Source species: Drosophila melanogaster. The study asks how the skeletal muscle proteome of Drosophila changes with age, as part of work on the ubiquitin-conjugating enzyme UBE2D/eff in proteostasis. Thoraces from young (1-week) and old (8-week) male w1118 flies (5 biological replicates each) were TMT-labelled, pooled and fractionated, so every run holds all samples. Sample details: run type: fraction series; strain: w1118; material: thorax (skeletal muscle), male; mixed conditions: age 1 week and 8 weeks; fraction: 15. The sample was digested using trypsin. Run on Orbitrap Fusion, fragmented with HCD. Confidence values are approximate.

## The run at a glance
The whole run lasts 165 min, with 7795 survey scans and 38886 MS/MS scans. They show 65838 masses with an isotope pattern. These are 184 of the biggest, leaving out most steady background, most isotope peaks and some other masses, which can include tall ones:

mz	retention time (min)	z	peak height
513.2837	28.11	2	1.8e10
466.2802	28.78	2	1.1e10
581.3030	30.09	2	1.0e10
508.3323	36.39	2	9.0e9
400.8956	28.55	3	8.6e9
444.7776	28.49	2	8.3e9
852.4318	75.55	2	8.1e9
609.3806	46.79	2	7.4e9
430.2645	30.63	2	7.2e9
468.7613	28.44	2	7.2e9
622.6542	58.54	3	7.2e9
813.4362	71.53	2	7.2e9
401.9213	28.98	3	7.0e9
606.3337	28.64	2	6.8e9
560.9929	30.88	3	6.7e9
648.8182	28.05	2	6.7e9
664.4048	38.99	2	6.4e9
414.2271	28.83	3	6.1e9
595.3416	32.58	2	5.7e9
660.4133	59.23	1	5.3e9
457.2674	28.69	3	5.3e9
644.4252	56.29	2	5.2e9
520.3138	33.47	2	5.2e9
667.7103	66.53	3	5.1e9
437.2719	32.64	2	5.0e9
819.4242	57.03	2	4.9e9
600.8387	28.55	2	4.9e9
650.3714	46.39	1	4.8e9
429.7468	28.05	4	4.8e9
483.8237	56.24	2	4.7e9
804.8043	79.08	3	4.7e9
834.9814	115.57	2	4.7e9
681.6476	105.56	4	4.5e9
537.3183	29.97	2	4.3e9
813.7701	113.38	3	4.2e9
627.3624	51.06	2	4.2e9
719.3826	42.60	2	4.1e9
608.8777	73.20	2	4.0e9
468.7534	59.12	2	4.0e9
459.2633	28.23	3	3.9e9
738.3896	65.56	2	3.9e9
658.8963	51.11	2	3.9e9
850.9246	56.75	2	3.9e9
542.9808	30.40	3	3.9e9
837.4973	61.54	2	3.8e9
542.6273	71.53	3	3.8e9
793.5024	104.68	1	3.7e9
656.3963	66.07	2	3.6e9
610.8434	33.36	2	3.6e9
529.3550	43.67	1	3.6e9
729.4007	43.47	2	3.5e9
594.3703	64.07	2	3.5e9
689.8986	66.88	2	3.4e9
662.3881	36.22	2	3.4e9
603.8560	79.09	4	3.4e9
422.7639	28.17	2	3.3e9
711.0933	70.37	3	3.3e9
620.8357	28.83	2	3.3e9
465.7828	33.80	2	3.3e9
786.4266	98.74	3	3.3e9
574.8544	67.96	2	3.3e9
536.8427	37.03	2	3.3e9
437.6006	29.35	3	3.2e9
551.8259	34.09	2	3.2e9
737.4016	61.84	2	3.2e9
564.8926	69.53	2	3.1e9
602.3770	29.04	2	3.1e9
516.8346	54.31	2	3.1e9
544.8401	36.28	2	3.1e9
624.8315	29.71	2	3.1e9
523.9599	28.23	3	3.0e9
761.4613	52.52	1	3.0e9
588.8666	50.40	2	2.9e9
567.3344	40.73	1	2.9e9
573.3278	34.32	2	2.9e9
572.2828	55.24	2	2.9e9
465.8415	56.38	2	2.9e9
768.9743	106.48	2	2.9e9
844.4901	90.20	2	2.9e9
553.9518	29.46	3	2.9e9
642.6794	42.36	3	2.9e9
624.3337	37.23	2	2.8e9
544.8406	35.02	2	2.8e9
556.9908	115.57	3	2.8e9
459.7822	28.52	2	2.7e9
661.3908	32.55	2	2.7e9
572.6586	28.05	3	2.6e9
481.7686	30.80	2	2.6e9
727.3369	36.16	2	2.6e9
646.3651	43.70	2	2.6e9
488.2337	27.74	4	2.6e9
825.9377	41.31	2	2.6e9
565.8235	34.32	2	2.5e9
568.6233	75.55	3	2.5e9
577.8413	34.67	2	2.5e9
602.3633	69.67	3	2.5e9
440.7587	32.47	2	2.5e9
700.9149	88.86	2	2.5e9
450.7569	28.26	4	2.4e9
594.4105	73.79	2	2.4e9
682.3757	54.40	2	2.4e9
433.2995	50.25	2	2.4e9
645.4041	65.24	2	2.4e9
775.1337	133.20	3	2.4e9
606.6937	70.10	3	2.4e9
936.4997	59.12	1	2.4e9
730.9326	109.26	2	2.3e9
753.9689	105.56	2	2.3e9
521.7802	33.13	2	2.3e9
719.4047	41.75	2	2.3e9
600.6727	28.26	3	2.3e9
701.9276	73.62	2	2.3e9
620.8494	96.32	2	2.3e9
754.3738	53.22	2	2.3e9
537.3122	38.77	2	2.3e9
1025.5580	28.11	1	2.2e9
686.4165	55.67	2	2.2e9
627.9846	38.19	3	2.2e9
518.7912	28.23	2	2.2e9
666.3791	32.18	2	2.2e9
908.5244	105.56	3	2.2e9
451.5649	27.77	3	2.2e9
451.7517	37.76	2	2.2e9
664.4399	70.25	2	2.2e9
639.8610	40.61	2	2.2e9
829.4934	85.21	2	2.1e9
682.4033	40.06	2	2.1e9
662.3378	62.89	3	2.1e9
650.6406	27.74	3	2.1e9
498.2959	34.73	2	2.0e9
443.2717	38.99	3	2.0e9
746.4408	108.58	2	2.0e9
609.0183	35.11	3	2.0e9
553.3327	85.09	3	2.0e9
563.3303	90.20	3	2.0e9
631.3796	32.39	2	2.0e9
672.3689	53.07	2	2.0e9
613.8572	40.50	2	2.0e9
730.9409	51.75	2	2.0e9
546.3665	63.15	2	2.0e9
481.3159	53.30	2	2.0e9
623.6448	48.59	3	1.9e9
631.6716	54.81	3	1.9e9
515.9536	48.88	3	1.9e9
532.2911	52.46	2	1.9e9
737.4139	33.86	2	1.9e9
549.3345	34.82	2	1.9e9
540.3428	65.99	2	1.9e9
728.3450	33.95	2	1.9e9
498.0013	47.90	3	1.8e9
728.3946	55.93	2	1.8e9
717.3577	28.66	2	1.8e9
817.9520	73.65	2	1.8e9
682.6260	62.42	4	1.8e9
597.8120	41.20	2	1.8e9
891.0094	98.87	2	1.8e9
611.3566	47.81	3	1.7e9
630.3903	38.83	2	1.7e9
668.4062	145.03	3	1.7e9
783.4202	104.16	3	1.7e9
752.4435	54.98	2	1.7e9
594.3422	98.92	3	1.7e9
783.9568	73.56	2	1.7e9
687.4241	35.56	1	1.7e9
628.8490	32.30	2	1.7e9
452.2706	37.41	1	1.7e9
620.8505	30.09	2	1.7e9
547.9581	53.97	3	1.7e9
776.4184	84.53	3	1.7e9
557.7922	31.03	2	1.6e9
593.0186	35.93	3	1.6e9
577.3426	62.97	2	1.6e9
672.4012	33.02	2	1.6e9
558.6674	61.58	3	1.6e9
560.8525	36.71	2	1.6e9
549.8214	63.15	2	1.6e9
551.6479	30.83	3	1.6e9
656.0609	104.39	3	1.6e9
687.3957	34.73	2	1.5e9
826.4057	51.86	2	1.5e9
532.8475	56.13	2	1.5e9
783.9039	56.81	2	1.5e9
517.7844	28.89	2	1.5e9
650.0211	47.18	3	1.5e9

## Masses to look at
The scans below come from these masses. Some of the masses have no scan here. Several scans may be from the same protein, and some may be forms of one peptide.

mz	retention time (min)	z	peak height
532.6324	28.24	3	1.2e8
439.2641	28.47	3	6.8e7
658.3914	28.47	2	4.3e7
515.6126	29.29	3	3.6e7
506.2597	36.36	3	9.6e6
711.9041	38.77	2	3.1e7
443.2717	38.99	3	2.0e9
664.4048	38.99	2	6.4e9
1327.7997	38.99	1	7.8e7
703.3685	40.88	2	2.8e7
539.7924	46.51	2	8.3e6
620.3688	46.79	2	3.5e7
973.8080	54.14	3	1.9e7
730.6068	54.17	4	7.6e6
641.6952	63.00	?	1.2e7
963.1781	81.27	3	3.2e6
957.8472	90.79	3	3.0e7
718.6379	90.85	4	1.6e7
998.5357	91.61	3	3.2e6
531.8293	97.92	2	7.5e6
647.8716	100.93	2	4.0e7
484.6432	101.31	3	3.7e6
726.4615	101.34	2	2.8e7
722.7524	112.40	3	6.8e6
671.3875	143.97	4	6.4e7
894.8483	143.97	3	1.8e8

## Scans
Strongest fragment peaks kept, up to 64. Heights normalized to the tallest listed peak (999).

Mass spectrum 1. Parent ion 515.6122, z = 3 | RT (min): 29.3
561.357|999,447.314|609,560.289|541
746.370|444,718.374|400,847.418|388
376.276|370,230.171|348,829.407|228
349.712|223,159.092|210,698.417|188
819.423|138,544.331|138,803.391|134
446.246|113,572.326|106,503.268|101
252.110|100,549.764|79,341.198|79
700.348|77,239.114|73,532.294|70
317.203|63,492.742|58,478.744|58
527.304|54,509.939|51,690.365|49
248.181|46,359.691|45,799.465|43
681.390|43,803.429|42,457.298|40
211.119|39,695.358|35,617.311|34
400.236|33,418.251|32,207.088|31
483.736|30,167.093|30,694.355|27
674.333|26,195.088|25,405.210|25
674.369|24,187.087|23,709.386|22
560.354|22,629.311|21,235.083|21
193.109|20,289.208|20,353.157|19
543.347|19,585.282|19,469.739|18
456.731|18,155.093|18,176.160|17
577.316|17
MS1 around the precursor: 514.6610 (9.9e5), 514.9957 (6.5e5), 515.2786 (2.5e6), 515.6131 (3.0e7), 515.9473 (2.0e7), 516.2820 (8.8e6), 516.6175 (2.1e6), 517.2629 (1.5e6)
What each peak is: y1 +K[+229.1629] at 376.276 | y2 +A at 447.314 | y3 +N at 561.357 | y4 +H at 698.417 | y4 2+ at 349.712 | y5 +T at 799.465 | y5 2+ at 400.236 | b1 +[+229.1629]-S at 317.203 | b2 +E at 446.246 | b3 +G at 503.268 | b4 +G at 560.289 | b5 +W at 746.370 | b6 +T at 847.418 | b7 2+ +H at 492.742 | b8 2+ +N at 549.764 | b9 2+ +A at 585.282 | y3-H2O at 543.347 | y3-NH3 at 544.331 | y4-NH3 at 681.390 | y4-NH3 2+ at 341.198 | b6-H2O at 829.407 | b7-H2O 2+ at 483.736 | a1 at 289.208 | a2 at 418.251 | a4 at 532.294 | a5 at 718.374 | a6 at 819.423 | parent-NH3 3+ at 509.939 | internal TH-CO at 211.119 | internal TH at 239.114 | internal HN at 252.110 | internal THN at 353.157 | W immonium at 159.092 | whole tag at 230.171
Peptide call: [+229.1629]-SEGGWTHNAK[+229.1629] (99%)

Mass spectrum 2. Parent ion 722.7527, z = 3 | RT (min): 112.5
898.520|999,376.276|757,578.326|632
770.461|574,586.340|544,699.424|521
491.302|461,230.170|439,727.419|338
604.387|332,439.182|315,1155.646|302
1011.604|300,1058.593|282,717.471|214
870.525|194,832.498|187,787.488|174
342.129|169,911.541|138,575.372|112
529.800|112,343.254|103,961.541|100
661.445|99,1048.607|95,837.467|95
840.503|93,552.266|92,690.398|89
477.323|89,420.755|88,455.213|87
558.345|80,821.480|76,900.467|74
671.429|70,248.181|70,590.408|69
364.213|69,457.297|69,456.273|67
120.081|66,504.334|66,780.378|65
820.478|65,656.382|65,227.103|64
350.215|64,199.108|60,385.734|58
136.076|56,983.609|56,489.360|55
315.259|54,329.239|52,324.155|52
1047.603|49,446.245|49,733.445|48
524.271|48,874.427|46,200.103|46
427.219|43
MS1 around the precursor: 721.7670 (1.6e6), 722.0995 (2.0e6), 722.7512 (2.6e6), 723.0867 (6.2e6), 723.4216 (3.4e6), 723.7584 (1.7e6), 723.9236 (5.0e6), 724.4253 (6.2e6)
What each peak is: y1 +K[+229.1629] at 376.276 | y2 +D at 491.302 | y3 +I at 604.387 | y4 +L at 717.471 | y5 +D at 832.498 | y6 +E at 961.541 | y7 +P at 1058.593 | y7 2+ at 529.800 | y8 +P at 1155.646 | y8 2+ at 578.326 | b1 +[+229.1629]-I at 343.254 | b2 +N at 457.297 | b3 +E at 586.340 | b4 +L at 699.424 | b5 +A at 770.461 | b6 +Q at 898.520 | b7 +L at 1011.604 | a1 at 315.259 | a3 at 558.345 | a4 at 671.429 | a6 at 870.525 | a7 at 983.609 | internal PE-CO at 199.108 | internal AQ at 200.103 | internal PE at 227.103 | internal PPE at 324.155 | internal PED at 342.129 | internal PPED at 439.182 | internal PEDL at 455.213 | internal PPEDL at 552.266 | whole tag at 230.170
Peptide call: [+229.1629]-INELAQLPPEDLIDK[+229.1629] (99%)

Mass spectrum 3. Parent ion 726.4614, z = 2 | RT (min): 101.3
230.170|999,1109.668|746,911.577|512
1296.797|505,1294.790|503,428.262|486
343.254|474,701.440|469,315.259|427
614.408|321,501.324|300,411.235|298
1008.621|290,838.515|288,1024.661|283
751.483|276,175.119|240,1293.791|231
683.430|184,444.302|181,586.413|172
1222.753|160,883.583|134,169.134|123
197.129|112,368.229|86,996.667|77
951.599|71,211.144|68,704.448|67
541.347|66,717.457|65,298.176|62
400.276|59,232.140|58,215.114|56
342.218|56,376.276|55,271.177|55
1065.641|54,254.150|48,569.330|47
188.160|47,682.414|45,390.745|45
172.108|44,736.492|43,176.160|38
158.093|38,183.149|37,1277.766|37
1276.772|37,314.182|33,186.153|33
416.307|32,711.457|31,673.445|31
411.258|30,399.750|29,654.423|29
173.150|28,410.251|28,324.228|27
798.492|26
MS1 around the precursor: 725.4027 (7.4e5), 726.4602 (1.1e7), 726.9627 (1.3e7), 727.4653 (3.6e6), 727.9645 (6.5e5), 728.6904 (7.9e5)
What each peak is: y1 +R at 175.119 | y2 +G at 232.140 | y4 +PV at 428.262 | y5 +I at 541.347 | y7 +PL at 751.483 | y8 +S at 838.515 | y9 +I at 951.599 | y10 +G at 1008.621 | y11 +T at 1109.668 | b1 +[+229.1629]-I at 343.254 | b2 +T at 444.302 | b3 +G at 501.324 | b4 +I at 614.408 | b5 +S at 701.440 | b6 +P at 798.492 | b7 +L at 911.577 | b8 +I at 1024.661 | y1-NH3 at 158.093 | y2-NH3 at 215.114 | y3-NH3 at 314.182 | y4-H2O at 410.251 | y4-NH3 at 411.235 | b5-H2O at 683.430 | a1 at 315.259 | a2 at 416.307 | a4 at 586.413 | a5 at 673.445 | a7 at 883.583 | a8 at 996.667 | parent-H2O 2+ at 717.457 | internal PV-CO at 169.134 | internal PL-CO at 183.149 | internal PV at 197.129 | internal PL at 211.144 | internal PVG at 254.150 | internal ISP at 298.176 | internal PLI at 324.228 | internal ISPL at 411.258 | whole tag at 230.170
Peptide call: [+229.1629]-ITGISPLIPVGR (99%)

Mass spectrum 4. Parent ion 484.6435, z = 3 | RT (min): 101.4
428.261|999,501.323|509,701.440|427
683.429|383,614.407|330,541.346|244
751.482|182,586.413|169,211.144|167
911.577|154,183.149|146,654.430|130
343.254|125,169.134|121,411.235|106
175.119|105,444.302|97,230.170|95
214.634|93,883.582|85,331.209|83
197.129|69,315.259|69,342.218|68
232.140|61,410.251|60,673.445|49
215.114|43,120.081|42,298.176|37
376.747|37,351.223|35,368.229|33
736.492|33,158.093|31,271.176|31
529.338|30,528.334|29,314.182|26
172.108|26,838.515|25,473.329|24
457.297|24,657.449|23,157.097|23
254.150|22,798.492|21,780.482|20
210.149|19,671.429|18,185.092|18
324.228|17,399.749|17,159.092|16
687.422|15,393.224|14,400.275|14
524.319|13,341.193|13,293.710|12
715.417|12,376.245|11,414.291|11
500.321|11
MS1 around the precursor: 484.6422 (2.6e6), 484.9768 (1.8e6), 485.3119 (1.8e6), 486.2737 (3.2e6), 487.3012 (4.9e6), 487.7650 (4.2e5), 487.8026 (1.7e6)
The same neutral mass as scan 3, at another charge and at about the same time. The peaks in common include scan 3's b6, b7, y1, y2, y4, y5, y7 and y8.
What each peak is: y1 +R at 175.119 | y2 +G at 232.140 | y3 +V at 331.209 | y4 +P at 428.261 | y4 2+ at 214.634 | y5 +I at 541.346 | y5 2+ at 271.176 | y6 +L at 654.430 | y7 +P at 751.482 | y7 2+ at 376.245 | y8 +S at 838.515 | b1 +[+229.1629]-I at 343.254 | b2 +T at 444.302 | b3 +G at 501.323 | b4 +I at 614.407 | b5 +S at 701.440 | b6 +P at 798.492 | b7 +L at 911.577 | y1-NH3 at 158.093 | y2-NH3 at 215.114 | y3-NH3 at 314.182 | y4-H2O at 410.251 | y4-NH3 at 411.235 | y5-NH3 at 524.319 | b5-H2O at 683.429 | b6-H2O at 780.482 | a1 at 315.259 | a3 at 473.329 | a4 at 586.413 | a5 at 673.445 | a7 at 883.582 | internal VG at 157.097 | internal PV-CO at 169.134 | internal PL-CO at 183.149 | internal SP at 185.092 | internal PV at 197.129 | internal PL at 211.144 | internal PVG at 254.150 | internal ISP at 298.176 | internal PLI at 324.228 | whole tag at 230.170
Peptide call: [+229.1629]-ITGISPLIPVGR (99%)

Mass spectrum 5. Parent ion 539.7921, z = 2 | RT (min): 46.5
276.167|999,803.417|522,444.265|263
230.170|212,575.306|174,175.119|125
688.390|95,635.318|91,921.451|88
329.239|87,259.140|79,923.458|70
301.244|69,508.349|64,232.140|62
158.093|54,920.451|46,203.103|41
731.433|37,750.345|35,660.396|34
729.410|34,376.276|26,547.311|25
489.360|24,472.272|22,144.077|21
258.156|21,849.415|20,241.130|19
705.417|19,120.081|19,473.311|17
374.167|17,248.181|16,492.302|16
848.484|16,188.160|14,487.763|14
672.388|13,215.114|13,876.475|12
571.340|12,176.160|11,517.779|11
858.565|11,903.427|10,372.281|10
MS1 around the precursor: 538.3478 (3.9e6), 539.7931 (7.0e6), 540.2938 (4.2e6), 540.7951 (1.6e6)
What each peak is: y1 +R at 175.119 | y2 +T at 276.167 | y5 +MLD at 635.318 | y6 +D at 750.345 | b1 +[+229.1629]-V at 329.239 | b2 +D at 444.265 | b3 +M at 575.306 | b4 +L at 688.390 | b5 +D at 803.417 | y1-NH3 at 158.093 | y2-H2O at 258.156 | y2-NH3 at 259.140 | y3-NH3 at 374.167 | a1 at 301.244 | a3 at 547.311 | a4 at 660.396 | whole tag at 230.170
Peptide call: [+229.1629]-VDMLDTR (99%)

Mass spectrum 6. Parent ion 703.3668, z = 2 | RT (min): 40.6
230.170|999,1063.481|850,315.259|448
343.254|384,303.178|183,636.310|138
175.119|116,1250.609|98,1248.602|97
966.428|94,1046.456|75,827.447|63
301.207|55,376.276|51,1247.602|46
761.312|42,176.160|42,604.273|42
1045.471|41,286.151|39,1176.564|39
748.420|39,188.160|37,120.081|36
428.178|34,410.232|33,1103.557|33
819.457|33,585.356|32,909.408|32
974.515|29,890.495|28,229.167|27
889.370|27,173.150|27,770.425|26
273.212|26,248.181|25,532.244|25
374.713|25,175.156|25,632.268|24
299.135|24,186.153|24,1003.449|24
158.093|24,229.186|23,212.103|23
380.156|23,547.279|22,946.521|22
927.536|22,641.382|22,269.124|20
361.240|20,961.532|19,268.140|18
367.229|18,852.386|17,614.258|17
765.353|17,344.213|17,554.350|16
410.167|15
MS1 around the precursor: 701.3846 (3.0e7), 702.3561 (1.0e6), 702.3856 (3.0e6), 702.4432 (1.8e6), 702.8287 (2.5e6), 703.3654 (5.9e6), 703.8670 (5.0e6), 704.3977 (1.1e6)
What each peak is: y1 +R at 175.119 | y2 +Q at 303.178 | y5 +GFE at 636.310 | y6 +E at 765.353 | y7 +S at 852.386 | y8 +G at 909.408 | y9 +G at 966.428 | y10 +P at 1063.481 | y10 2+ at 532.244 | b1 +[+229.1629]-I at 343.254 | b4 +PGG at 554.350 | b5 +S at 641.382 | b6 +E at 770.425 | b7 +G at 827.447 | b8 +F at 974.515 | b9 +E at 1103.557 | y1-NH3 at 158.093 | y2-NH3 at 286.151 | y10-H2O at 1045.471 | y10-NH3 at 1046.456 | a1 at 315.259 | a8 at 946.521 | internal PGG at 212.103 | internal PGGS at 299.135 | internal PGGSE at 428.178 | F immonium at 120.081 | whole tag at 230.170
Peptide call: [+229.1629]-IPGGSEGFEQR (99%)

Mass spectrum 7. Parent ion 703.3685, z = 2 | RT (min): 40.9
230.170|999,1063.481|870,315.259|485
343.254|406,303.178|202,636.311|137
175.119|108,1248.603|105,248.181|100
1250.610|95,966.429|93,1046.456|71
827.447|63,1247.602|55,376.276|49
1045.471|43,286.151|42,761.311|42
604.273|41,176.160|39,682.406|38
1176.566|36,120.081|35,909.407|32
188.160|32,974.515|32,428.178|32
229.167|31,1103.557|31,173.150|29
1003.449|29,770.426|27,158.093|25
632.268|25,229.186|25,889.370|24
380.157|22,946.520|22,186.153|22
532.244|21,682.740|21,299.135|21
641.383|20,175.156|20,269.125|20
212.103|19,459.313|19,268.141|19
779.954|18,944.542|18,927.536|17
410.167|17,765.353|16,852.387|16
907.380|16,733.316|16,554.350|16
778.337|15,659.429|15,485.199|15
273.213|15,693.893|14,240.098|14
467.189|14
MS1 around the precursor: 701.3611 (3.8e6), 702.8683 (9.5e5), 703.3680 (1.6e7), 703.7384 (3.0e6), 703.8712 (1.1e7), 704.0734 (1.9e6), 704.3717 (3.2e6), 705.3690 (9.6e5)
Same precursor as scan 6 and at about the same time. The peaks in common include scan 6's y2, y5, y6, y7, y8, y9, y10 and y10 2+.
What each peak is: y1 +R at 175.119 | y2 +Q at 303.178 | y5 +GFE at 636.311 | y6 +E at 765.353 | y7 +S at 852.387 | y8 +G at 909.407 | y9 +G at 966.429 | y10 +P at 1063.481 | y10 2+ at 532.244 | b1 +[+229.1629]-I at 343.254 | b4 +PGG at 554.350 | b5 +S at 641.383 | b6 +E at 770.426 | b7 +G at 827.447 | b8 +F at 974.515 | b9 +E at 1103.557 | y1-NH3 at 158.093 | y2-NH3 at 286.151 | y10-H2O at 1045.471 | y10-NH3 at 1046.456 | a1 at 315.259 | a8 at 946.520 | internal PGG at 212.103 | internal PGGS at 299.135 | internal PGGSE at 428.178 | internal PGGSEG at 485.199 | F immonium at 120.081 | whole tag at 230.170
Peptide call: [+229.1629]-IPGGSEGFEQR (99%)

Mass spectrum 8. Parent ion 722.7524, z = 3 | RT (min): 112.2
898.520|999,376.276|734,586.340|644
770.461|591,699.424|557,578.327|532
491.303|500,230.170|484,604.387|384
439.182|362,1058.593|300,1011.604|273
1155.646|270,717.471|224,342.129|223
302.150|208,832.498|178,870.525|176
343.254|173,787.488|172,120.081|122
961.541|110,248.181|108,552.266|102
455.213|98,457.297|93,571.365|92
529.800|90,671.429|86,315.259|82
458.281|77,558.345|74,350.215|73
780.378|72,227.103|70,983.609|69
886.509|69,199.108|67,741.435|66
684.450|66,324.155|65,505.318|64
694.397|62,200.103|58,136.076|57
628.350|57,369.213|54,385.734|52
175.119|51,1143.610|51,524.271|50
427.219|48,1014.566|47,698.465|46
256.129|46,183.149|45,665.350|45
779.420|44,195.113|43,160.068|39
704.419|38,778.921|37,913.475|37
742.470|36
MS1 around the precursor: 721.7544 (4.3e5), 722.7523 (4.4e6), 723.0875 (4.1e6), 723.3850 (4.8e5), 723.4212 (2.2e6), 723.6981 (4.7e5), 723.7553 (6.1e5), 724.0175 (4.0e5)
Same precursor as scan 2 and at about the same time. The peaks in common include that scan's y3, y4, y5, y6, y7, y7 2+, y8 and y8 2+.
What each peak is: y1 +K[+229.1629] at 376.276 | y2 +D at 491.303 | y3 +I at 604.387 | y4 +L at 717.471 | y5 +D at 832.498 | y6 +E at 961.541 | y7 +P at 1058.593 | y7 2+ at 529.800 | y8 +P at 1155.646 | y8 2+ at 578.327 | b1 +[+229.1629]-I at 343.254 | b2 +N at 457.297 | b3 +E at 586.340 | b4 +L at 699.424 | b5 +A at 770.461 | b6 +Q at 898.520 | b7 +L at 1011.604 | a1 at 315.259 | a3 at 558.345 | a4 at 671.429 | a5 at 742.470 | a6 at 870.525 | a7 at 983.609 | internal PP at 195.113 | internal PE-CO at 199.108 | internal AQ at 200.103 | internal PE at 227.103 | internal PPE at 324.155 | internal PED at 342.129 | internal PPED at 439.182 | internal PEDL at 455.213 | internal PPEDL at 552.266 | internal PPEDLI at 665.350 | whole tag at 230.170
Peptide call: [+229.1629]-INELAQLPPEDLIDK[+229.1629] (99%)

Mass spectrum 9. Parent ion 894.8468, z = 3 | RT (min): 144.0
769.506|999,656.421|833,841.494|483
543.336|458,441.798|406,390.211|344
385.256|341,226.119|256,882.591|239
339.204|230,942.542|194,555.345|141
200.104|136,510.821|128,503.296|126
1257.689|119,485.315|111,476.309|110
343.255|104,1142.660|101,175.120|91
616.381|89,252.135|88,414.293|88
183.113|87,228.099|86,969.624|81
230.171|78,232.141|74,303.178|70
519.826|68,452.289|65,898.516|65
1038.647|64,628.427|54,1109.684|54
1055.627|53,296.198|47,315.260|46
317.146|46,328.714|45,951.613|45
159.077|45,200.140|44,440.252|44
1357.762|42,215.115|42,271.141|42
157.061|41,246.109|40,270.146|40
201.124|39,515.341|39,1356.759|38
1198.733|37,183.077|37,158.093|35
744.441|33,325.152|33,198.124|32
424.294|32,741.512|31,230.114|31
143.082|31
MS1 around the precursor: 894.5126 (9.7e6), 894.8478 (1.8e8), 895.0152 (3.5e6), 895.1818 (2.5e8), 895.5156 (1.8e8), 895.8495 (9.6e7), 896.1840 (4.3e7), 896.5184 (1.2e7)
What each peak is: y1 +R at 175.120 | y2 +G at 232.141 | y3 +A at 303.178 | y4 +S at 390.211 | y5 +I at 503.296 | y6 +L at 616.381 | y7 +Q at 744.441 | y8 +P at 841.494 | y9 +T at 942.542 | y10 +L at 1055.627 | y11 +S at 1142.660 | y12 +D at 1257.689 | y13 +V at 1356.759 | b1 +[+229.1629]-I at 343.255 | b2 +A at 414.293 | b3 +E at 543.336 | b4 +I at 656.421 | b5 +L at 769.506 | b6 +L at 882.591 | b7 +S at 969.624 | b10 +SAA at 1198.733 | y1-NH3 at 158.093 | y2-NH3 at 215.115 | b7-H2O at 951.613 | b8-H2O at 1038.647 | b9-H2O at 1109.684 | a1 at 315.260 | a3 at 515.341 | a4 at 628.427 | a5 at 741.512 | internal AA at 143.082 | internal SA at 159.077 | internal LS-H2O at 183.113 | internal PQ-CO at 198.124 | internal AQ at 200.104 | internal LS at 201.124 | internal PQ at 226.119 | internal SSA-H2O at 228.099 | internal SAA at 230.114 | internal SSA at 246.109 | internal AAQ at 271.141 | internal SSAA at 317.146 | internal PQL at 339.204 | internal LTPQ at 440.252 | internal PQLI at 452.289 | whole tag at 230.171 | y13 isotope at 1357.762
Peptide call: [+229.1629]-IAEILLSSAAQVDSLTPQLISAGR (99%)

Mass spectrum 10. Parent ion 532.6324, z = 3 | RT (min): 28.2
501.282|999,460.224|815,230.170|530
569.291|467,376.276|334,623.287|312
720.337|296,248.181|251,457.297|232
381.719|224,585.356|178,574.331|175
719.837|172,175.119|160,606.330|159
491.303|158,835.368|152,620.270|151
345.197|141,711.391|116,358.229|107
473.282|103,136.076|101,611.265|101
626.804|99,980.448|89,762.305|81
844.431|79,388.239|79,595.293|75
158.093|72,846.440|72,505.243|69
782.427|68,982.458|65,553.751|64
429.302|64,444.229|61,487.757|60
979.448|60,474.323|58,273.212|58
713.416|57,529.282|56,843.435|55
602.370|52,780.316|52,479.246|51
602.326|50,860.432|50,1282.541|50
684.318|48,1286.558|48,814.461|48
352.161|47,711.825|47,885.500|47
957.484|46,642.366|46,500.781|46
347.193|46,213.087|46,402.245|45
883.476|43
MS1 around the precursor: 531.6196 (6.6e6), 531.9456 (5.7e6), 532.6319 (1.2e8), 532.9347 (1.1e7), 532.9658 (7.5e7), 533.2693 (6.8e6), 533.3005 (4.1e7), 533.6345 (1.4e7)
What each peak is: y1 +R at 175.119 | y4 +IQG at 473.282 | y5 +T at 574.331 | y6 +H at 711.391 | y7 +A at 782.427 | y8 +T at 883.476 | b2 +[+229.1629]-AG at 358.229 | b3 +V at 457.297 | b4 +Q at 585.356 | b5 +Q at 713.416 | b6 +T at 814.461 | b7 +A at 885.500 | y1-NH3 at 158.093 | y6-H2O 2+ at 347.193 | a1 at 273.212 | a3 at 429.302 | whole tag at 230.170
Peptide call: [+229.1629]-AGVQQTAHTIQGR (99%)

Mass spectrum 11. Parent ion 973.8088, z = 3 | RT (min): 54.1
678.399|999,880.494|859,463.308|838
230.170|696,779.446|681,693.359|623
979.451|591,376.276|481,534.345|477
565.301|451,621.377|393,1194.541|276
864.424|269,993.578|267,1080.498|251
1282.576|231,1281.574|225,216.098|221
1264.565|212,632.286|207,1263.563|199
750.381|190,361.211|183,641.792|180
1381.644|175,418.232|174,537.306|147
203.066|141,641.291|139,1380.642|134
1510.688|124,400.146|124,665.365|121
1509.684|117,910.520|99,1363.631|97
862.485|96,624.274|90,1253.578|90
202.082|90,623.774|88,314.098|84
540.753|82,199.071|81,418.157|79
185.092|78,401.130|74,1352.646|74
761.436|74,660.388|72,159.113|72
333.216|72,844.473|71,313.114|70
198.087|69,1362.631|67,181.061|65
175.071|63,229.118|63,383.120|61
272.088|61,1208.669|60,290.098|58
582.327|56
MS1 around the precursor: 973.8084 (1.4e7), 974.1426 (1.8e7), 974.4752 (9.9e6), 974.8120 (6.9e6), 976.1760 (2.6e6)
What each peak is: y1 +K[+229.1629] at 376.276 | y2 +S at 463.308 | y3 +A at 534.345 | y4 +S at 621.377 | y5 +G at 678.399 | y6 +T at 779.446 | y7 +T at 880.494 | y8 +L at 993.578 | y10 +SQ at 1208.669 | b1 +[+229.1629]-M at 361.211 | b2 +G at 418.232 | b3 +F at 565.301 | b4 +Q at 693.359 | b5 +G at 750.381 | b6 +N at 864.424 | b7 +D at 979.451 | b8 +T at 1080.498 | b9 +N at 1194.541 | b10 +S at 1281.574 | b11 +V at 1380.642 | b12 +E at 1509.684 | y5-H2O at 660.388 | y6-H2O at 761.436 | y7-H2O at 862.485 | b10-H2O at 1263.563 | b11-H2O at 1362.631 | a1 at 333.216 | a3 at 537.306 | a4 at 665.365 | a10 at 1253.578 | a11 at 1352.646 | internal SD-CO at 175.071 | internal TN-H2O at 198.087 | internal NS at 202.082 | internal SD at 203.066 | internal TN at 216.098 | internal VE at 229.118 | internal SDS-H2O at 272.088 | internal SDS at 290.098 | internal DTNS at 418.157 | whole tag at 230.170 | b10-H2O isotope at 1264.565 | b10 isotope at 1282.576 | b11-H2O isotope at 1363.631 | b11 isotope at 1381.644 | b12 isotope at 1510.688
Peptide call: [+229.1629]-MGFQGNDTNSVESDSQLTTGSASK[+229.1629] (99%)

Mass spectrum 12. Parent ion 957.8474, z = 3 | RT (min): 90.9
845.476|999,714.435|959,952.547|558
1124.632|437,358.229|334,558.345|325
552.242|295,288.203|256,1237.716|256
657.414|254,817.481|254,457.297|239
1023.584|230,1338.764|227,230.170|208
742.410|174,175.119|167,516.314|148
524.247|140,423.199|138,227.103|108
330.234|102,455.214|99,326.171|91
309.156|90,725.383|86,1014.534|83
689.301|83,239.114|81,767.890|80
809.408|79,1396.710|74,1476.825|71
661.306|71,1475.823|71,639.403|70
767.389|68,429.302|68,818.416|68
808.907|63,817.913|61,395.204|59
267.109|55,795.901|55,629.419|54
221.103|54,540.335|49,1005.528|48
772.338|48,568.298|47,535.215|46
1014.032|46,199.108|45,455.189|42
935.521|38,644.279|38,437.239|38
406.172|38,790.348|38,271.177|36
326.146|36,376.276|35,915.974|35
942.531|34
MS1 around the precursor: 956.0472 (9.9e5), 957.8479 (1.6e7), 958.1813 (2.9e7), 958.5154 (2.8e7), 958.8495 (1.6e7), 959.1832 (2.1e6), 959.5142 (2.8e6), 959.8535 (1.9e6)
What each peak is: y1 +R at 175.119 | y2 +L at 288.203 | y4 +VE at 516.314 | y6 +PE at 742.410 | y8 +PL at 952.547 | y9 +A at 1023.584 | y10 +T at 1124.632 | y11 +I at 1237.716 | y12 +T at 1338.764 | y13 +H at 1475.823 | y18 2+ at 1014.032 | b1 +[+229.1629]-Q at 358.229 | b2 +V at 457.297 | b3 +T at 558.345 | b4 +V at 657.414 | b5 +G at 714.435 | b6 +M at 845.476 | b7 +P at 942.531 | b11 at 1396.710 | b12 2+ +H at 767.389 | b13 2+ +T at 817.913 | y2-NH3 at 271.177 | y6-NH3 at 725.383 | y8-NH3 at 935.521 | y18-NH3 2+ at 1005.528 | b3-H2O at 540.335 | b4-H2O at 639.403 | b13-H2O 2+ at 808.907 | b15-H2O 2+ at 915.974 | a1 at 330.234 | a2 at 429.302 | a4 at 629.419 | a6 at 817.481 | internal PE-CO at 199.108 | internal HT-H2O at 221.103 | internal PE at 227.103 | internal HT at 239.114 | internal EH at 267.109 | internal PPN at 309.156 | internal PNN at 326.146 | internal PEV at 326.171 | internal PPNN at 423.199 | internal PLPE at 437.239 | internal PNNE at 455.189 | internal PEVE at 455.214 | internal PPNNE at 552.242 | internal PEVEL at 568.298 | internal PPNNEH at 689.301 | whole tag at 230.170 | b12 2+ isotope at 767.890 | b13-H2O 2+ isotope at 809.408 | b13 2+ isotope at 818.416 | y18 2+ isotope at 1014.534 | y13 isotope at 1476.825
Peptide call: [+229.1629]-QVTVGMPPNNEHTITAPLPEVELR (99%)

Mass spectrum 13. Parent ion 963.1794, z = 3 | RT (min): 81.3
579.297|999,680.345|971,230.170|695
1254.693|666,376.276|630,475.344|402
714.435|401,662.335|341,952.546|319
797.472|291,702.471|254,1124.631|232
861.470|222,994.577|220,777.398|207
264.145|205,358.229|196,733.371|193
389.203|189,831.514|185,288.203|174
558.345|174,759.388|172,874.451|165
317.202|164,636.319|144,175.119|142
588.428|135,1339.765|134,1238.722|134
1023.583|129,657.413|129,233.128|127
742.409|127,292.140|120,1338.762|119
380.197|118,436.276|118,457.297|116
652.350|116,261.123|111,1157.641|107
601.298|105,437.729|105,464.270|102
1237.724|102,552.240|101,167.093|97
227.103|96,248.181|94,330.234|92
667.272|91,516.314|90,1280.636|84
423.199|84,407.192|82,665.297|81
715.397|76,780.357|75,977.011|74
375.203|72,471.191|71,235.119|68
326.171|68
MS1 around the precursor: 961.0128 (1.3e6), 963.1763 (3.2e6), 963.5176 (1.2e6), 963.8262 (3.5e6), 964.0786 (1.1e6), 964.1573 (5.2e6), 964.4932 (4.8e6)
Relative to scan 12, this peptide measures about 16.00 Da heavier. Shared peaks include that scan's y2, y4, y6, y8, y9, y10, y11 and y12. Shifted by that mass: that scan's b6 to 861.470.
What each peak is: y1 +R at 175.119 | y2 +L at 288.203 | y4 +VE at 516.314 | y6 +PE at 742.409 | y8 +PL at 952.546 | y9 +A at 1023.583 | y10 +T at 1124.631 | y11 +I at 1237.724 | y12 +T at 1338.762 | b1 +[+229.1629]-Q at 358.229 | b2 +V at 457.297 | b3 +T at 558.345 | b4 +V at 657.413 | b5 +G at 714.435 | b6 +M[+15.9949] at 861.470 | b6-CH4SO at 797.472 | a1 at 330.234 | internal PEV at 326.171 | internal PPNN at 423.199 | internal PPNNE at 552.240 | whole tag at 230.170 | y11 isotope at 1238.722 | y12 isotope at 1339.765
Peptide call: [+229.1629]-QVTVGM[+15.9949]PPNNEHTITAPLPEVELR (99%)
Probable co-eluting peptide: [+229.1629]-SFDTPPPPM[+15.9949]EPGHPYYENIVK[+229.1629], charge 3, m/z 963.82; its peaks: y1 at 376.276 | b2 at 464.270 | y2 at 475.344 | b3 at 579.297 | y3 at 588.428 | b4 at 680.345 | y4 at 702.471 | b5 at 777.398 | y5 at 831.514 | b6 at 874.451 | y6 at 994.577 | y7 at 1157.641 | y8 at 1254.693

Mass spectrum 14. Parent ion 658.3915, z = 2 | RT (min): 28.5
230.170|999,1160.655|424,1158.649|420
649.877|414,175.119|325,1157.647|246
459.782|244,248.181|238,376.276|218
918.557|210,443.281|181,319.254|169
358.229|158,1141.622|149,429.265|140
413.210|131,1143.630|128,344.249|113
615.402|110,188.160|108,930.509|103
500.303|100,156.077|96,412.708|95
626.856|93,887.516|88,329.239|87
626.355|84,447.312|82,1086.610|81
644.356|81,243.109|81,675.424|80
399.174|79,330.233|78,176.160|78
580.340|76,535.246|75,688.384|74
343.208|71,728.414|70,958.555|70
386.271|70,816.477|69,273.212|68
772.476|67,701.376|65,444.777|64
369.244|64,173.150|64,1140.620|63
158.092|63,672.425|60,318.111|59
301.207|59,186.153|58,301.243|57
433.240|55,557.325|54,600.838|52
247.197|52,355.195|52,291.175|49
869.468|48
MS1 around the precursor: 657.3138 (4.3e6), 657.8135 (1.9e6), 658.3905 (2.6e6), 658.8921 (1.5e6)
What each peak is: y1 +K[+229.1629] at 376.276 | y2 +A at 447.312 | y4 +PA at 615.402 | y5 +G at 672.425 | y7 +GS at 816.477 | y8 +A at 887.516 | y9 +A at 958.555 | b1 +[+229.1629]-Q at 358.229 | b2 +A at 429.265 | b3 +A at 500.303 | b4 +G at 557.325 | b5 +S at 644.356 | b6 +G at 701.376 | b8 +PA at 869.468 | a1 at 330.233 | parent-NH3 2+ at 649.877 | whole tag at 230.170
Peptide call: [+229.1629]-QAAGSGPAAK[+229.1629] (99%)

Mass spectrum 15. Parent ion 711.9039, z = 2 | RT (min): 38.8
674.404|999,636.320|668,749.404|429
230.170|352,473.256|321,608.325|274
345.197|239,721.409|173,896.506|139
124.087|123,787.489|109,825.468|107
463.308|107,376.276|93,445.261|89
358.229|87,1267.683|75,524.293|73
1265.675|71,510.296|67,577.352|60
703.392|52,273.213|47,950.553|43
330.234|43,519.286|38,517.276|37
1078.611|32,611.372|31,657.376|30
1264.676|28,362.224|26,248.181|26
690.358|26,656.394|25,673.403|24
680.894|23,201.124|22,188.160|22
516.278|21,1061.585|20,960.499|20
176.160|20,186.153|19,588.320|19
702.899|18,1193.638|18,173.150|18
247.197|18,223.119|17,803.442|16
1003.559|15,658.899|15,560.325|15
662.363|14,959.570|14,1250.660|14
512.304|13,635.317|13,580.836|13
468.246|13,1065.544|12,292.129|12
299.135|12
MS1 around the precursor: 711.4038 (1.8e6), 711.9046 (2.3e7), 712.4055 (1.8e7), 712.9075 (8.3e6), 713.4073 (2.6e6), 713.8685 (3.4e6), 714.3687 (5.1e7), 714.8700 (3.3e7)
What each peak is: y1 +K[+229.1629] at 376.276 | y2 +S at 463.308 | y3 +N at 577.352 | y4 +P at 674.404 | y5 +I at 787.489 | y6 +Y at 950.553 | y7 +Q at 1078.611 | b1 +[+229.1629]-D at 345.197 | b2 +Q at 473.256 | b3 +Y at 636.320 | b4 +I at 749.404 | b6 +PN at 960.499 | y3-NH3 at 560.325 | y4-H2O at 656.394 | y4-NH3 at 657.376 | y7-NH3 at 1061.585 | a2 at 445.261 | a3 at 608.325 | a4 at 721.409 | parent-H2O 2+ at 702.899 | parent-NH3 2+ at 703.392 | internal QY at 292.129 | internal PNS at 299.135 | whole tag at 230.170
Peptide call: [+229.1629]-DQYIPNSK[+229.1629] (99%)

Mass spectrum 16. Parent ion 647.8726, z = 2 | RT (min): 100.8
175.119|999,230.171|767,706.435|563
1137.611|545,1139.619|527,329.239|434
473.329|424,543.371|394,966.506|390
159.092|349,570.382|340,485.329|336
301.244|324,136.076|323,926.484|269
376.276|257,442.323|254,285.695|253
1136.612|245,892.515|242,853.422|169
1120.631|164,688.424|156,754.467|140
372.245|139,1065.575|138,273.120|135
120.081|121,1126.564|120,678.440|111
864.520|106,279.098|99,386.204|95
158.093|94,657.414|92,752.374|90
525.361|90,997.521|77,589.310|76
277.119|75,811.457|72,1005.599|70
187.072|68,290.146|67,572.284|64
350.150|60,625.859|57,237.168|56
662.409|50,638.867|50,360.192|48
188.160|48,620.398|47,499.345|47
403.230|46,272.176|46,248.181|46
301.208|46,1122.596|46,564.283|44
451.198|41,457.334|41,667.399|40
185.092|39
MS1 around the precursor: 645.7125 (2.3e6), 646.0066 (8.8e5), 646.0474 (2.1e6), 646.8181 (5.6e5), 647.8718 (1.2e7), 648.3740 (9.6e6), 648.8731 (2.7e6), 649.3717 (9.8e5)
What each peak is: y1 +R at 175.119 | y2 +D at 290.146 | y3 +L at 403.230 | y4 +W at 589.310 | y5 +Y at 752.374 | y6 +T at 853.422 | y7 +L at 966.506 | b1 +[+229.1629]-V at 329.239 | b2 +L at 442.323 | b3 +T at 543.371 | b4 +Y at 706.435 | b5 +W at 892.515 | b6 +L at 1005.599 | b7 +D at 1120.631 | y1-NH3 at 158.093 | y2-NH3 at 273.120 | y3-NH3 at 386.204 | y4-NH3 at 572.284 | b3-H2O at 525.361 | b4-H2O at 688.424 | a1 at 301.244 | a4 at 678.440 | a5 at 864.520 | parent-H2O 2+ at 638.867 | internal YW at 350.150 | internal TYW at 451.198 | internal LTYW at 564.283 | Y immonium at 136.076 | W immonium at 159.092 | whole tag at 230.171
Peptide call: [+229.1629]-VLTYWLDR (99%)

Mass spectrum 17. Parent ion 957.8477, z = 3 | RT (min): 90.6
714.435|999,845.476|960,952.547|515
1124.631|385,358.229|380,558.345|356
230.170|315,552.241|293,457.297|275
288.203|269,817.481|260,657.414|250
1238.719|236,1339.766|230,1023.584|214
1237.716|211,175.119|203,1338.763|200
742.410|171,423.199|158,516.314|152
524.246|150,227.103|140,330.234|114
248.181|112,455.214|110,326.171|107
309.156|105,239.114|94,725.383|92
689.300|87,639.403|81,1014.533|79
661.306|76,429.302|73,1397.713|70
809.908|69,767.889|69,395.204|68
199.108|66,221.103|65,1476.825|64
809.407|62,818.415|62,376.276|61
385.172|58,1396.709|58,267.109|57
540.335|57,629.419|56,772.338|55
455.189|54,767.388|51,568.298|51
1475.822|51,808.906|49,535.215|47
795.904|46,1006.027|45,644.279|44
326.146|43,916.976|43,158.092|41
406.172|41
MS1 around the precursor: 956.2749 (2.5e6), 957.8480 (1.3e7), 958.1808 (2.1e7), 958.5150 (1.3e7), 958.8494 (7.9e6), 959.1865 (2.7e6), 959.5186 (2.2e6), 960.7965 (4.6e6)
Same precursor as scan 12 and at about the same time. The peaks in common include scan 12's y4, y6, y8, y9, y10, y11, y12 and y13.
What each peak is: y1 +R at 175.119 | y2 +L at 288.203 | y4 +VE at 516.314 | y6 +PE at 742.410 | y8 +PL at 952.547 | y9 +A at 1023.584 | y10 +T at 1124.631 | y11 +I at 1237.716 | y12 +T at 1338.763 | y13 +H at 1475.822 | y16 2+ +NNE at 916.976 | b1 +[+229.1629]-Q at 358.229 | b2 +V at 457.297 | b3 +T at 558.345 | b4 +V at 657.414 | b5 +G at 714.435 | b6 +M at 845.476 | b11 at 1396.709 | b12 2+ +H at 767.388 | y1-NH3 at 158.092 | y6-NH3 at 725.383 | b3-H2O at 540.335 | b4-H2O at 639.403 | b13-H2O 2+ at 808.906 | a1 at 330.234 | a2 at 429.302 | a4 at 629.419 | a6 at 817.481 | internal PE-CO at 199.108 | internal HT-H2O at 221.103 | internal PE at 227.103 | internal HT at 239.114 | internal EH at 267.109 | internal PPN at 309.156 | internal PNN at 326.146 | internal PEV at 326.171 | internal PPNN at 423.199 | internal PNNE at 455.189 | internal PEVE at 455.214 | internal PPNNE at 552.241 | internal PEVEL at 568.298 | internal PPNNEH at 689.300 | whole tag at 230.170 | b12 2+ isotope at 767.889 | b13-H2O 2+ isotope at 809.407 | b13-H2O 2+ 2nd isotope at 809.908 | y11 isotope at 1238.719 | y12 isotope at 1339.766 | b11 isotope at 1397.713 | y13 isotope at 1476.825
Peptide call: [+229.1629]-QVTVGMPPNNEHTITAPLPEVELR (99%)

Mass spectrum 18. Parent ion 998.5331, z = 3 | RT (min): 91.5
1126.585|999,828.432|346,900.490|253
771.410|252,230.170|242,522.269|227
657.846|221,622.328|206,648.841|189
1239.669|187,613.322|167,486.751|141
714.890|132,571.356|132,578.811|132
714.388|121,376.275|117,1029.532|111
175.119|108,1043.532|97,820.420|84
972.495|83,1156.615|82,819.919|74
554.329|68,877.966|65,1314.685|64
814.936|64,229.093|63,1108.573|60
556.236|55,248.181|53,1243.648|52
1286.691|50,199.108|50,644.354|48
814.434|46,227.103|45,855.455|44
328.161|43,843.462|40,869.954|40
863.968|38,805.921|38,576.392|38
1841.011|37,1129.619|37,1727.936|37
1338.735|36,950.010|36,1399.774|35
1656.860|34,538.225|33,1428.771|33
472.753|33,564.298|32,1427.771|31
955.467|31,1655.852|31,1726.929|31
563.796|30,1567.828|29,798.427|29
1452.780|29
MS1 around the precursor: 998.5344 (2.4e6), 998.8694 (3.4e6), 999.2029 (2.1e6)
What each peak is: y1 +R at 175.119 | y5 at 571.356 | y9 at 900.490 | y10 +E at 1029.532 | y11 +P at 1126.585 | y11 2+ at 563.796 | y12 +I at 1239.669 | y13 +V at 1338.735 | y14 +N at 1452.780 | b3 +[+229.1629]-REE at 644.354 | b6 +AQE at 972.495 | b6 2+ at 486.751 | b7 +A at 1043.532 | b7 2+ at 522.269 | b8 +I at 1156.615 | b8 2+ at 578.811 | b9 +S at 1243.648 | b9 2+ at 622.328 | b10 +A at 1314.685 | b10 2+ at 657.846 | b11 +L at 1427.771 | b11 2+ at 714.388 | b12 2+ +N at 771.410 | b13 +N at 1655.852 | b13 2+ at 828.432 | b14 2+ +V at 877.966 | y5-NH3 at 554.329 | y11-H2O at 1108.573 | b6-NH3 at 955.467 | b9-H2O 2+ at 613.322 | b10-H2O 2+ at 648.841 | b13-NH3 2+ at 819.919 | a10 at 1286.691 | a11 at 1399.774 | internal PE-CO at 199.108 | internal PE at 227.103 | internal NN at 229.093 | internal NNV at 328.161 | internal PEGGSQ at 556.236 | whole tag at 230.170 | y11 2+ isotope at 564.298 | b11 2+ isotope at 714.890 | b13-NH3 2+ isotope at 820.420 | b11 isotope at 1428.771 | b13 isotope at 1656.860
Peptide call: [+229.1629]-REEAQEAISALNNVIPEGGSQPLSVR (99%)

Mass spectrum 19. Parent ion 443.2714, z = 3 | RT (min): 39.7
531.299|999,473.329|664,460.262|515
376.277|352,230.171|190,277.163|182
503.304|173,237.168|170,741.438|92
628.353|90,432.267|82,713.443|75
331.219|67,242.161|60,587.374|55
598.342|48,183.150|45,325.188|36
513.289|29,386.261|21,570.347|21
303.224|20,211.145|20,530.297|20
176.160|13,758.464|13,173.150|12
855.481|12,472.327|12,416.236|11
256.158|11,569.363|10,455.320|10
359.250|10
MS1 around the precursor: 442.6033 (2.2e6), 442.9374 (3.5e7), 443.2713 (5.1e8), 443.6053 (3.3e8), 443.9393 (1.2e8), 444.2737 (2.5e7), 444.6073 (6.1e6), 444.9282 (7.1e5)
What each peak is: y1 +K[+229.1629] at 376.277 | y2 +P at 473.329 | y2 2+ at 237.168 | y3 +N at 587.374 | b1 +[+229.1629]-T at 331.219 | b3 +AE at 531.299 | b5 +LP at 741.438 | b6 +N at 855.481 | y1-NH3 at 359.250 | y2-H2O at 455.320 | y3-H2O at 569.363 | y3-NH3 at 570.347 | b3-H2O at 513.289 | a1 at 303.224 | a3 at 503.304 | a5 at 713.443 | internal LP-CO at 183.150 | internal LP at 211.145 | internal LPN at 325.188 | whole tag at 230.171
Peptide call: [+229.1629]-TAELPNPK[+229.1629] (70%) or [+229.1629]-TAELPPNK[+229.1629] (5%) or anything else (25%)
The peaks leave doubt about the order of one residue pair.

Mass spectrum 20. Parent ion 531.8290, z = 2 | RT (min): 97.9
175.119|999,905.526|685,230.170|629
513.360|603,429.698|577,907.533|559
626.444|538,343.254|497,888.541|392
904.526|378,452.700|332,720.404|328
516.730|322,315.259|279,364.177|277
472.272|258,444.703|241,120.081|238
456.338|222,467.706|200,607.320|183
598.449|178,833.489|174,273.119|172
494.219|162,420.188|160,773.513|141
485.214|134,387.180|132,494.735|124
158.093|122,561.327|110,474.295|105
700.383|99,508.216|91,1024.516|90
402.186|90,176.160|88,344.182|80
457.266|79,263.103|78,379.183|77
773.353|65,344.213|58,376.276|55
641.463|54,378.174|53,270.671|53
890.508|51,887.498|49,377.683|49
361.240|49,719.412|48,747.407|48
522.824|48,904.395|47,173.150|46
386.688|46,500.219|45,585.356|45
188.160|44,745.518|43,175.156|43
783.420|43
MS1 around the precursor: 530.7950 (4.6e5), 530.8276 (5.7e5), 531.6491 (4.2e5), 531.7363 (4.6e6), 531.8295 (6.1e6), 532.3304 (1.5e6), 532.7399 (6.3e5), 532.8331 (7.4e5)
What each peak is: y1 +R at 175.119 | y5 at 607.320 | y6 +L at 720.404 | b1 +[+229.1629]-L at 343.254 | b2 +L at 456.338 | b3 +G at 513.360 | b4 +I at 626.444 | b5 +F at 773.513 | b6 +D at 888.541 | y1-NH3 at 158.093 | y2-NH3 at 273.119 | y3-NH3 at 420.188 | a1 at 315.259 | a4 at 598.449 | a5 at 745.518 | parent-H2O 2+ at 522.824 | F immonium at 120.081 | whole tag at 230.170
Peptide call: [+229.1629]-LLGIFDR (99%)

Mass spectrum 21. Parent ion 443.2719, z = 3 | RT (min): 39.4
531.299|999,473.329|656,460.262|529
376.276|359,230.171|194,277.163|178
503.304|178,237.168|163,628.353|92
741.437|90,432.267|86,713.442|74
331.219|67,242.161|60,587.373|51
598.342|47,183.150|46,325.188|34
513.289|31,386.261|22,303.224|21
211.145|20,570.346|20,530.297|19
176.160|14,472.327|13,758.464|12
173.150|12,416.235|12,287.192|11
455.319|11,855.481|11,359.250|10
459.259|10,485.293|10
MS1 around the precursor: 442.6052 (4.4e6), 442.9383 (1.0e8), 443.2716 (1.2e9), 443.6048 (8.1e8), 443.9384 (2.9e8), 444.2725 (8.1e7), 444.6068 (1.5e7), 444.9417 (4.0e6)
What each peak is: y1 +K[+229.1629] at 376.276 | y2 +P at 473.329 | y2 2+ at 237.168 | y3 +N at 587.373 | b1 +[+229.1629]-T at 331.219 | b3 +AE at 531.299 | b5 +LP at 741.437 | b6 +N at 855.481 | y1-NH3 at 359.250 | y2-H2O at 455.319 | y3-NH3 at 570.346 | b3-H2O at 513.289 | a1 at 303.224 | a3 at 503.304 | a5 at 713.442 | internal LP-CO at 183.150 | internal LP at 211.145 | internal LPN at 325.188 | whole tag at 230.171
Peptide call: [+229.1629]-TAELPNPK[+229.1629] (70%) or anything else (30%)

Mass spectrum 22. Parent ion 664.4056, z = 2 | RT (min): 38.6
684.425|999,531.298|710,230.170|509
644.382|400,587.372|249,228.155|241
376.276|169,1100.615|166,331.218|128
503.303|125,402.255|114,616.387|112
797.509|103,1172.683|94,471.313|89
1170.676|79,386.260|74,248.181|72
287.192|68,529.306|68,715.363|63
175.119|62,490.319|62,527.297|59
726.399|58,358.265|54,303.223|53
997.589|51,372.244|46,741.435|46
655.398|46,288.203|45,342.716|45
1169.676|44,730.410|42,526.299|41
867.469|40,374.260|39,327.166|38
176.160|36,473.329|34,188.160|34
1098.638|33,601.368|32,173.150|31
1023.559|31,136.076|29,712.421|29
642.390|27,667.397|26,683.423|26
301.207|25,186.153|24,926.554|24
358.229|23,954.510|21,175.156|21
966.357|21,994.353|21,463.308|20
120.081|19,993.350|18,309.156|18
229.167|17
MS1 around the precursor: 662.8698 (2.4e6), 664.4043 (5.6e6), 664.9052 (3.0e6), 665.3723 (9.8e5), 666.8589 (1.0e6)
What each peak is: y1 +K[+229.1629] at 376.276 | y2 +N at 490.319 | y3 +P at 587.372 | y4 +P at 684.425 | y4 2+ at 342.716 | y5 +L at 797.509 | y6 +E at 926.554 | y7 +A at 997.589 | b1 +[+229.1629]-T at 331.218 | b2 +A at 402.255 | b3 +E at 531.298 | b4 +L at 644.382 | b5 +P at 741.435 | y1-H2O at 358.265 | y4-NH3 at 667.397 | a1 at 303.223 | a2 at 374.260 | a3 at 503.303 | a4 at 616.387 | parent-H2O 2+ at 655.398 | internal PPN at 309.156 | whole tag at 230.170
Peptide call: [+229.1629]-TAELPPNK[+229.1629] (99%)

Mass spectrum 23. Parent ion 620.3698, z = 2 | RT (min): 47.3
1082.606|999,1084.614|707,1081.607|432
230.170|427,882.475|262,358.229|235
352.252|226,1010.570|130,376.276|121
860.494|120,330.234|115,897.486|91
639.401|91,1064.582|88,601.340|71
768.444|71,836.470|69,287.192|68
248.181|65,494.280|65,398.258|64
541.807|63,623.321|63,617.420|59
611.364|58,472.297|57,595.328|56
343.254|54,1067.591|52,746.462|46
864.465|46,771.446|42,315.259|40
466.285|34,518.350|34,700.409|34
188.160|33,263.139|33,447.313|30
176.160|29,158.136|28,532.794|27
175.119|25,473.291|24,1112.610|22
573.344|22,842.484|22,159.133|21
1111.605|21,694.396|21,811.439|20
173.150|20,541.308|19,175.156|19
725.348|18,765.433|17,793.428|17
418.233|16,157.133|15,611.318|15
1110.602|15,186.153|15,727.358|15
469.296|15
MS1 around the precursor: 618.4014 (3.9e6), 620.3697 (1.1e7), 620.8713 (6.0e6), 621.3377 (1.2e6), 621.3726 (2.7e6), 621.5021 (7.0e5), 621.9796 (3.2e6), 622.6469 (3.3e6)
What each peak is: y1 +K[+229.1629] at 376.276 | y2 +A at 447.313 | y3 +A at 518.350 | y6 +DTY at 897.486 | b1 +[+229.1629]-L at 343.254 | b5 at 793.428 | b6 +A at 864.465 | y5-NH3 at 765.433 | a1 at 315.259 | a6 at 836.470 | parent-H2O 2+ at 611.364 | whole tag at 230.170
Peptide call: [+229.1629]-LDTYAAK[+229.1629] (55%) or anything else (45%)

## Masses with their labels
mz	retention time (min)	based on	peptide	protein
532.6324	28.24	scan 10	[+229.1629]-AGVQQTAHTIQGR	Vinc
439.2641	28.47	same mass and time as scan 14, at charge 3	[+229.1629]-QAAGSGPAAK[+229.1629]	Vinc
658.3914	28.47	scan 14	[+229.1629]-QAAGSGPAAK[+229.1629]	Vinc
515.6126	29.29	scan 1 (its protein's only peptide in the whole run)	[+229.1629]-SEGGWTHNAK[+229.1629]	MetRS (rests on one peptide)
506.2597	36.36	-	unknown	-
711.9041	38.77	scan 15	[+229.1629]-DQYIPNSK[+229.1629]	Acyltransferase (Q7JYK2)
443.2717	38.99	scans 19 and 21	[+229.1629]-TAELPNPK[+229.1629] (uncertain)	-
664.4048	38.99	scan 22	[+229.1629]-TAELPPNK[+229.1629]	Acyltransferase (Q7JYK2)
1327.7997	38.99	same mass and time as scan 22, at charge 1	[+229.1629]-TAELPPNK[+229.1629]	Acyltransferase (Q7JYK2)
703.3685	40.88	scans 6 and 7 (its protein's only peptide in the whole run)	[+229.1629]-IPGGSEGFEQR	Uncharacterized protein, isoform C (X2JAQ5) (rests on one peptide)
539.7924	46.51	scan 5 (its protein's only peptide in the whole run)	[+229.1629]-VDMLDTR	Svil (rests on one peptide)
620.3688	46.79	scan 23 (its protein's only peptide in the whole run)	[+229.1629]-LDTYAAK[+229.1629] (uncertain)	RE26721p (Q8SY05), if the peptide is right (rests on one peptide)
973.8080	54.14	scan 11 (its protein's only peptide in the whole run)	[+229.1629]-MGFQGNDTNSVESDSQLTTGSASK[+229.1629]	Tango11 (rests on one peptide)
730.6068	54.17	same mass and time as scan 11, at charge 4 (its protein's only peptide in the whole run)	[+229.1629]-MGFQGNDTNSVESDSQLTTGSASK[+229.1629]	Tango11 (rests on one peptide)
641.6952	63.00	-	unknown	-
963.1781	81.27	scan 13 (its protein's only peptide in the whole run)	[+229.1629]-QVTVGM[+15.9949]PPNNEHTITAPLPEVELR	CG7766 (rests on one peptide)
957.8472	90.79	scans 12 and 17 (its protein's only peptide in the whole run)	[+229.1629]-QVTVGMPPNNEHTITAPLPEVELR	CG7766 (rests on one peptide)
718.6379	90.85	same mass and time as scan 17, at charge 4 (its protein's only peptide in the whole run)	[+229.1629]-QVTVGMPPNNEHTITAPLPEVELR	CG7766 (rests on one peptide)
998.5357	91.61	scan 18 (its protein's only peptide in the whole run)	[+229.1629]-REEAQEAISALNNVIPEGGSQPLSVR	Sxl (rests on one peptide)
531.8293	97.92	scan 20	[+229.1629]-LLGIFDR	lin-52
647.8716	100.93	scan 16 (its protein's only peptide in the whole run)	[+229.1629]-VLTYWLDR	Mal-A6 (rests on one peptide)
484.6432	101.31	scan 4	[+229.1629]-ITGISPLIPVGR	Acyltransferase (Q7JYK2)
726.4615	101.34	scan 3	[+229.1629]-ITGISPLIPVGR	Acyltransferase (Q7JYK2)
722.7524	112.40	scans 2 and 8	[+229.1629]-INELAQLPPEDLIDK[+229.1629]	lin-52
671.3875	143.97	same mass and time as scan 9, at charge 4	[+229.1629]-IAEILLSSAAQVDSLTPQLISAGR	Vinc
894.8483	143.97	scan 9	[+229.1629]-IAEILLSSAAQVDSLTPQLISAGR	Vinc

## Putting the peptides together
- Scans 2, 8 and 20: 2 peptides of Lin-52, isoform A (lin-52, Q9W482). These scans cover residues 105-119 and 143-149 of its 157 residues.
- Scans 3, 4, 15 and 22: 3 peptides of Acyltransferase (Dmel\CG1941, Q7JYK2). These scans cover residues 100-107, 270-281 and 338-345 of its 352 residues.
- Scans 9, 10 and 14: 3 peptides of Vinculin (Vinc, O46037). These scans cover residues 376-388, 446-455 and 543-566 of its 961 residues.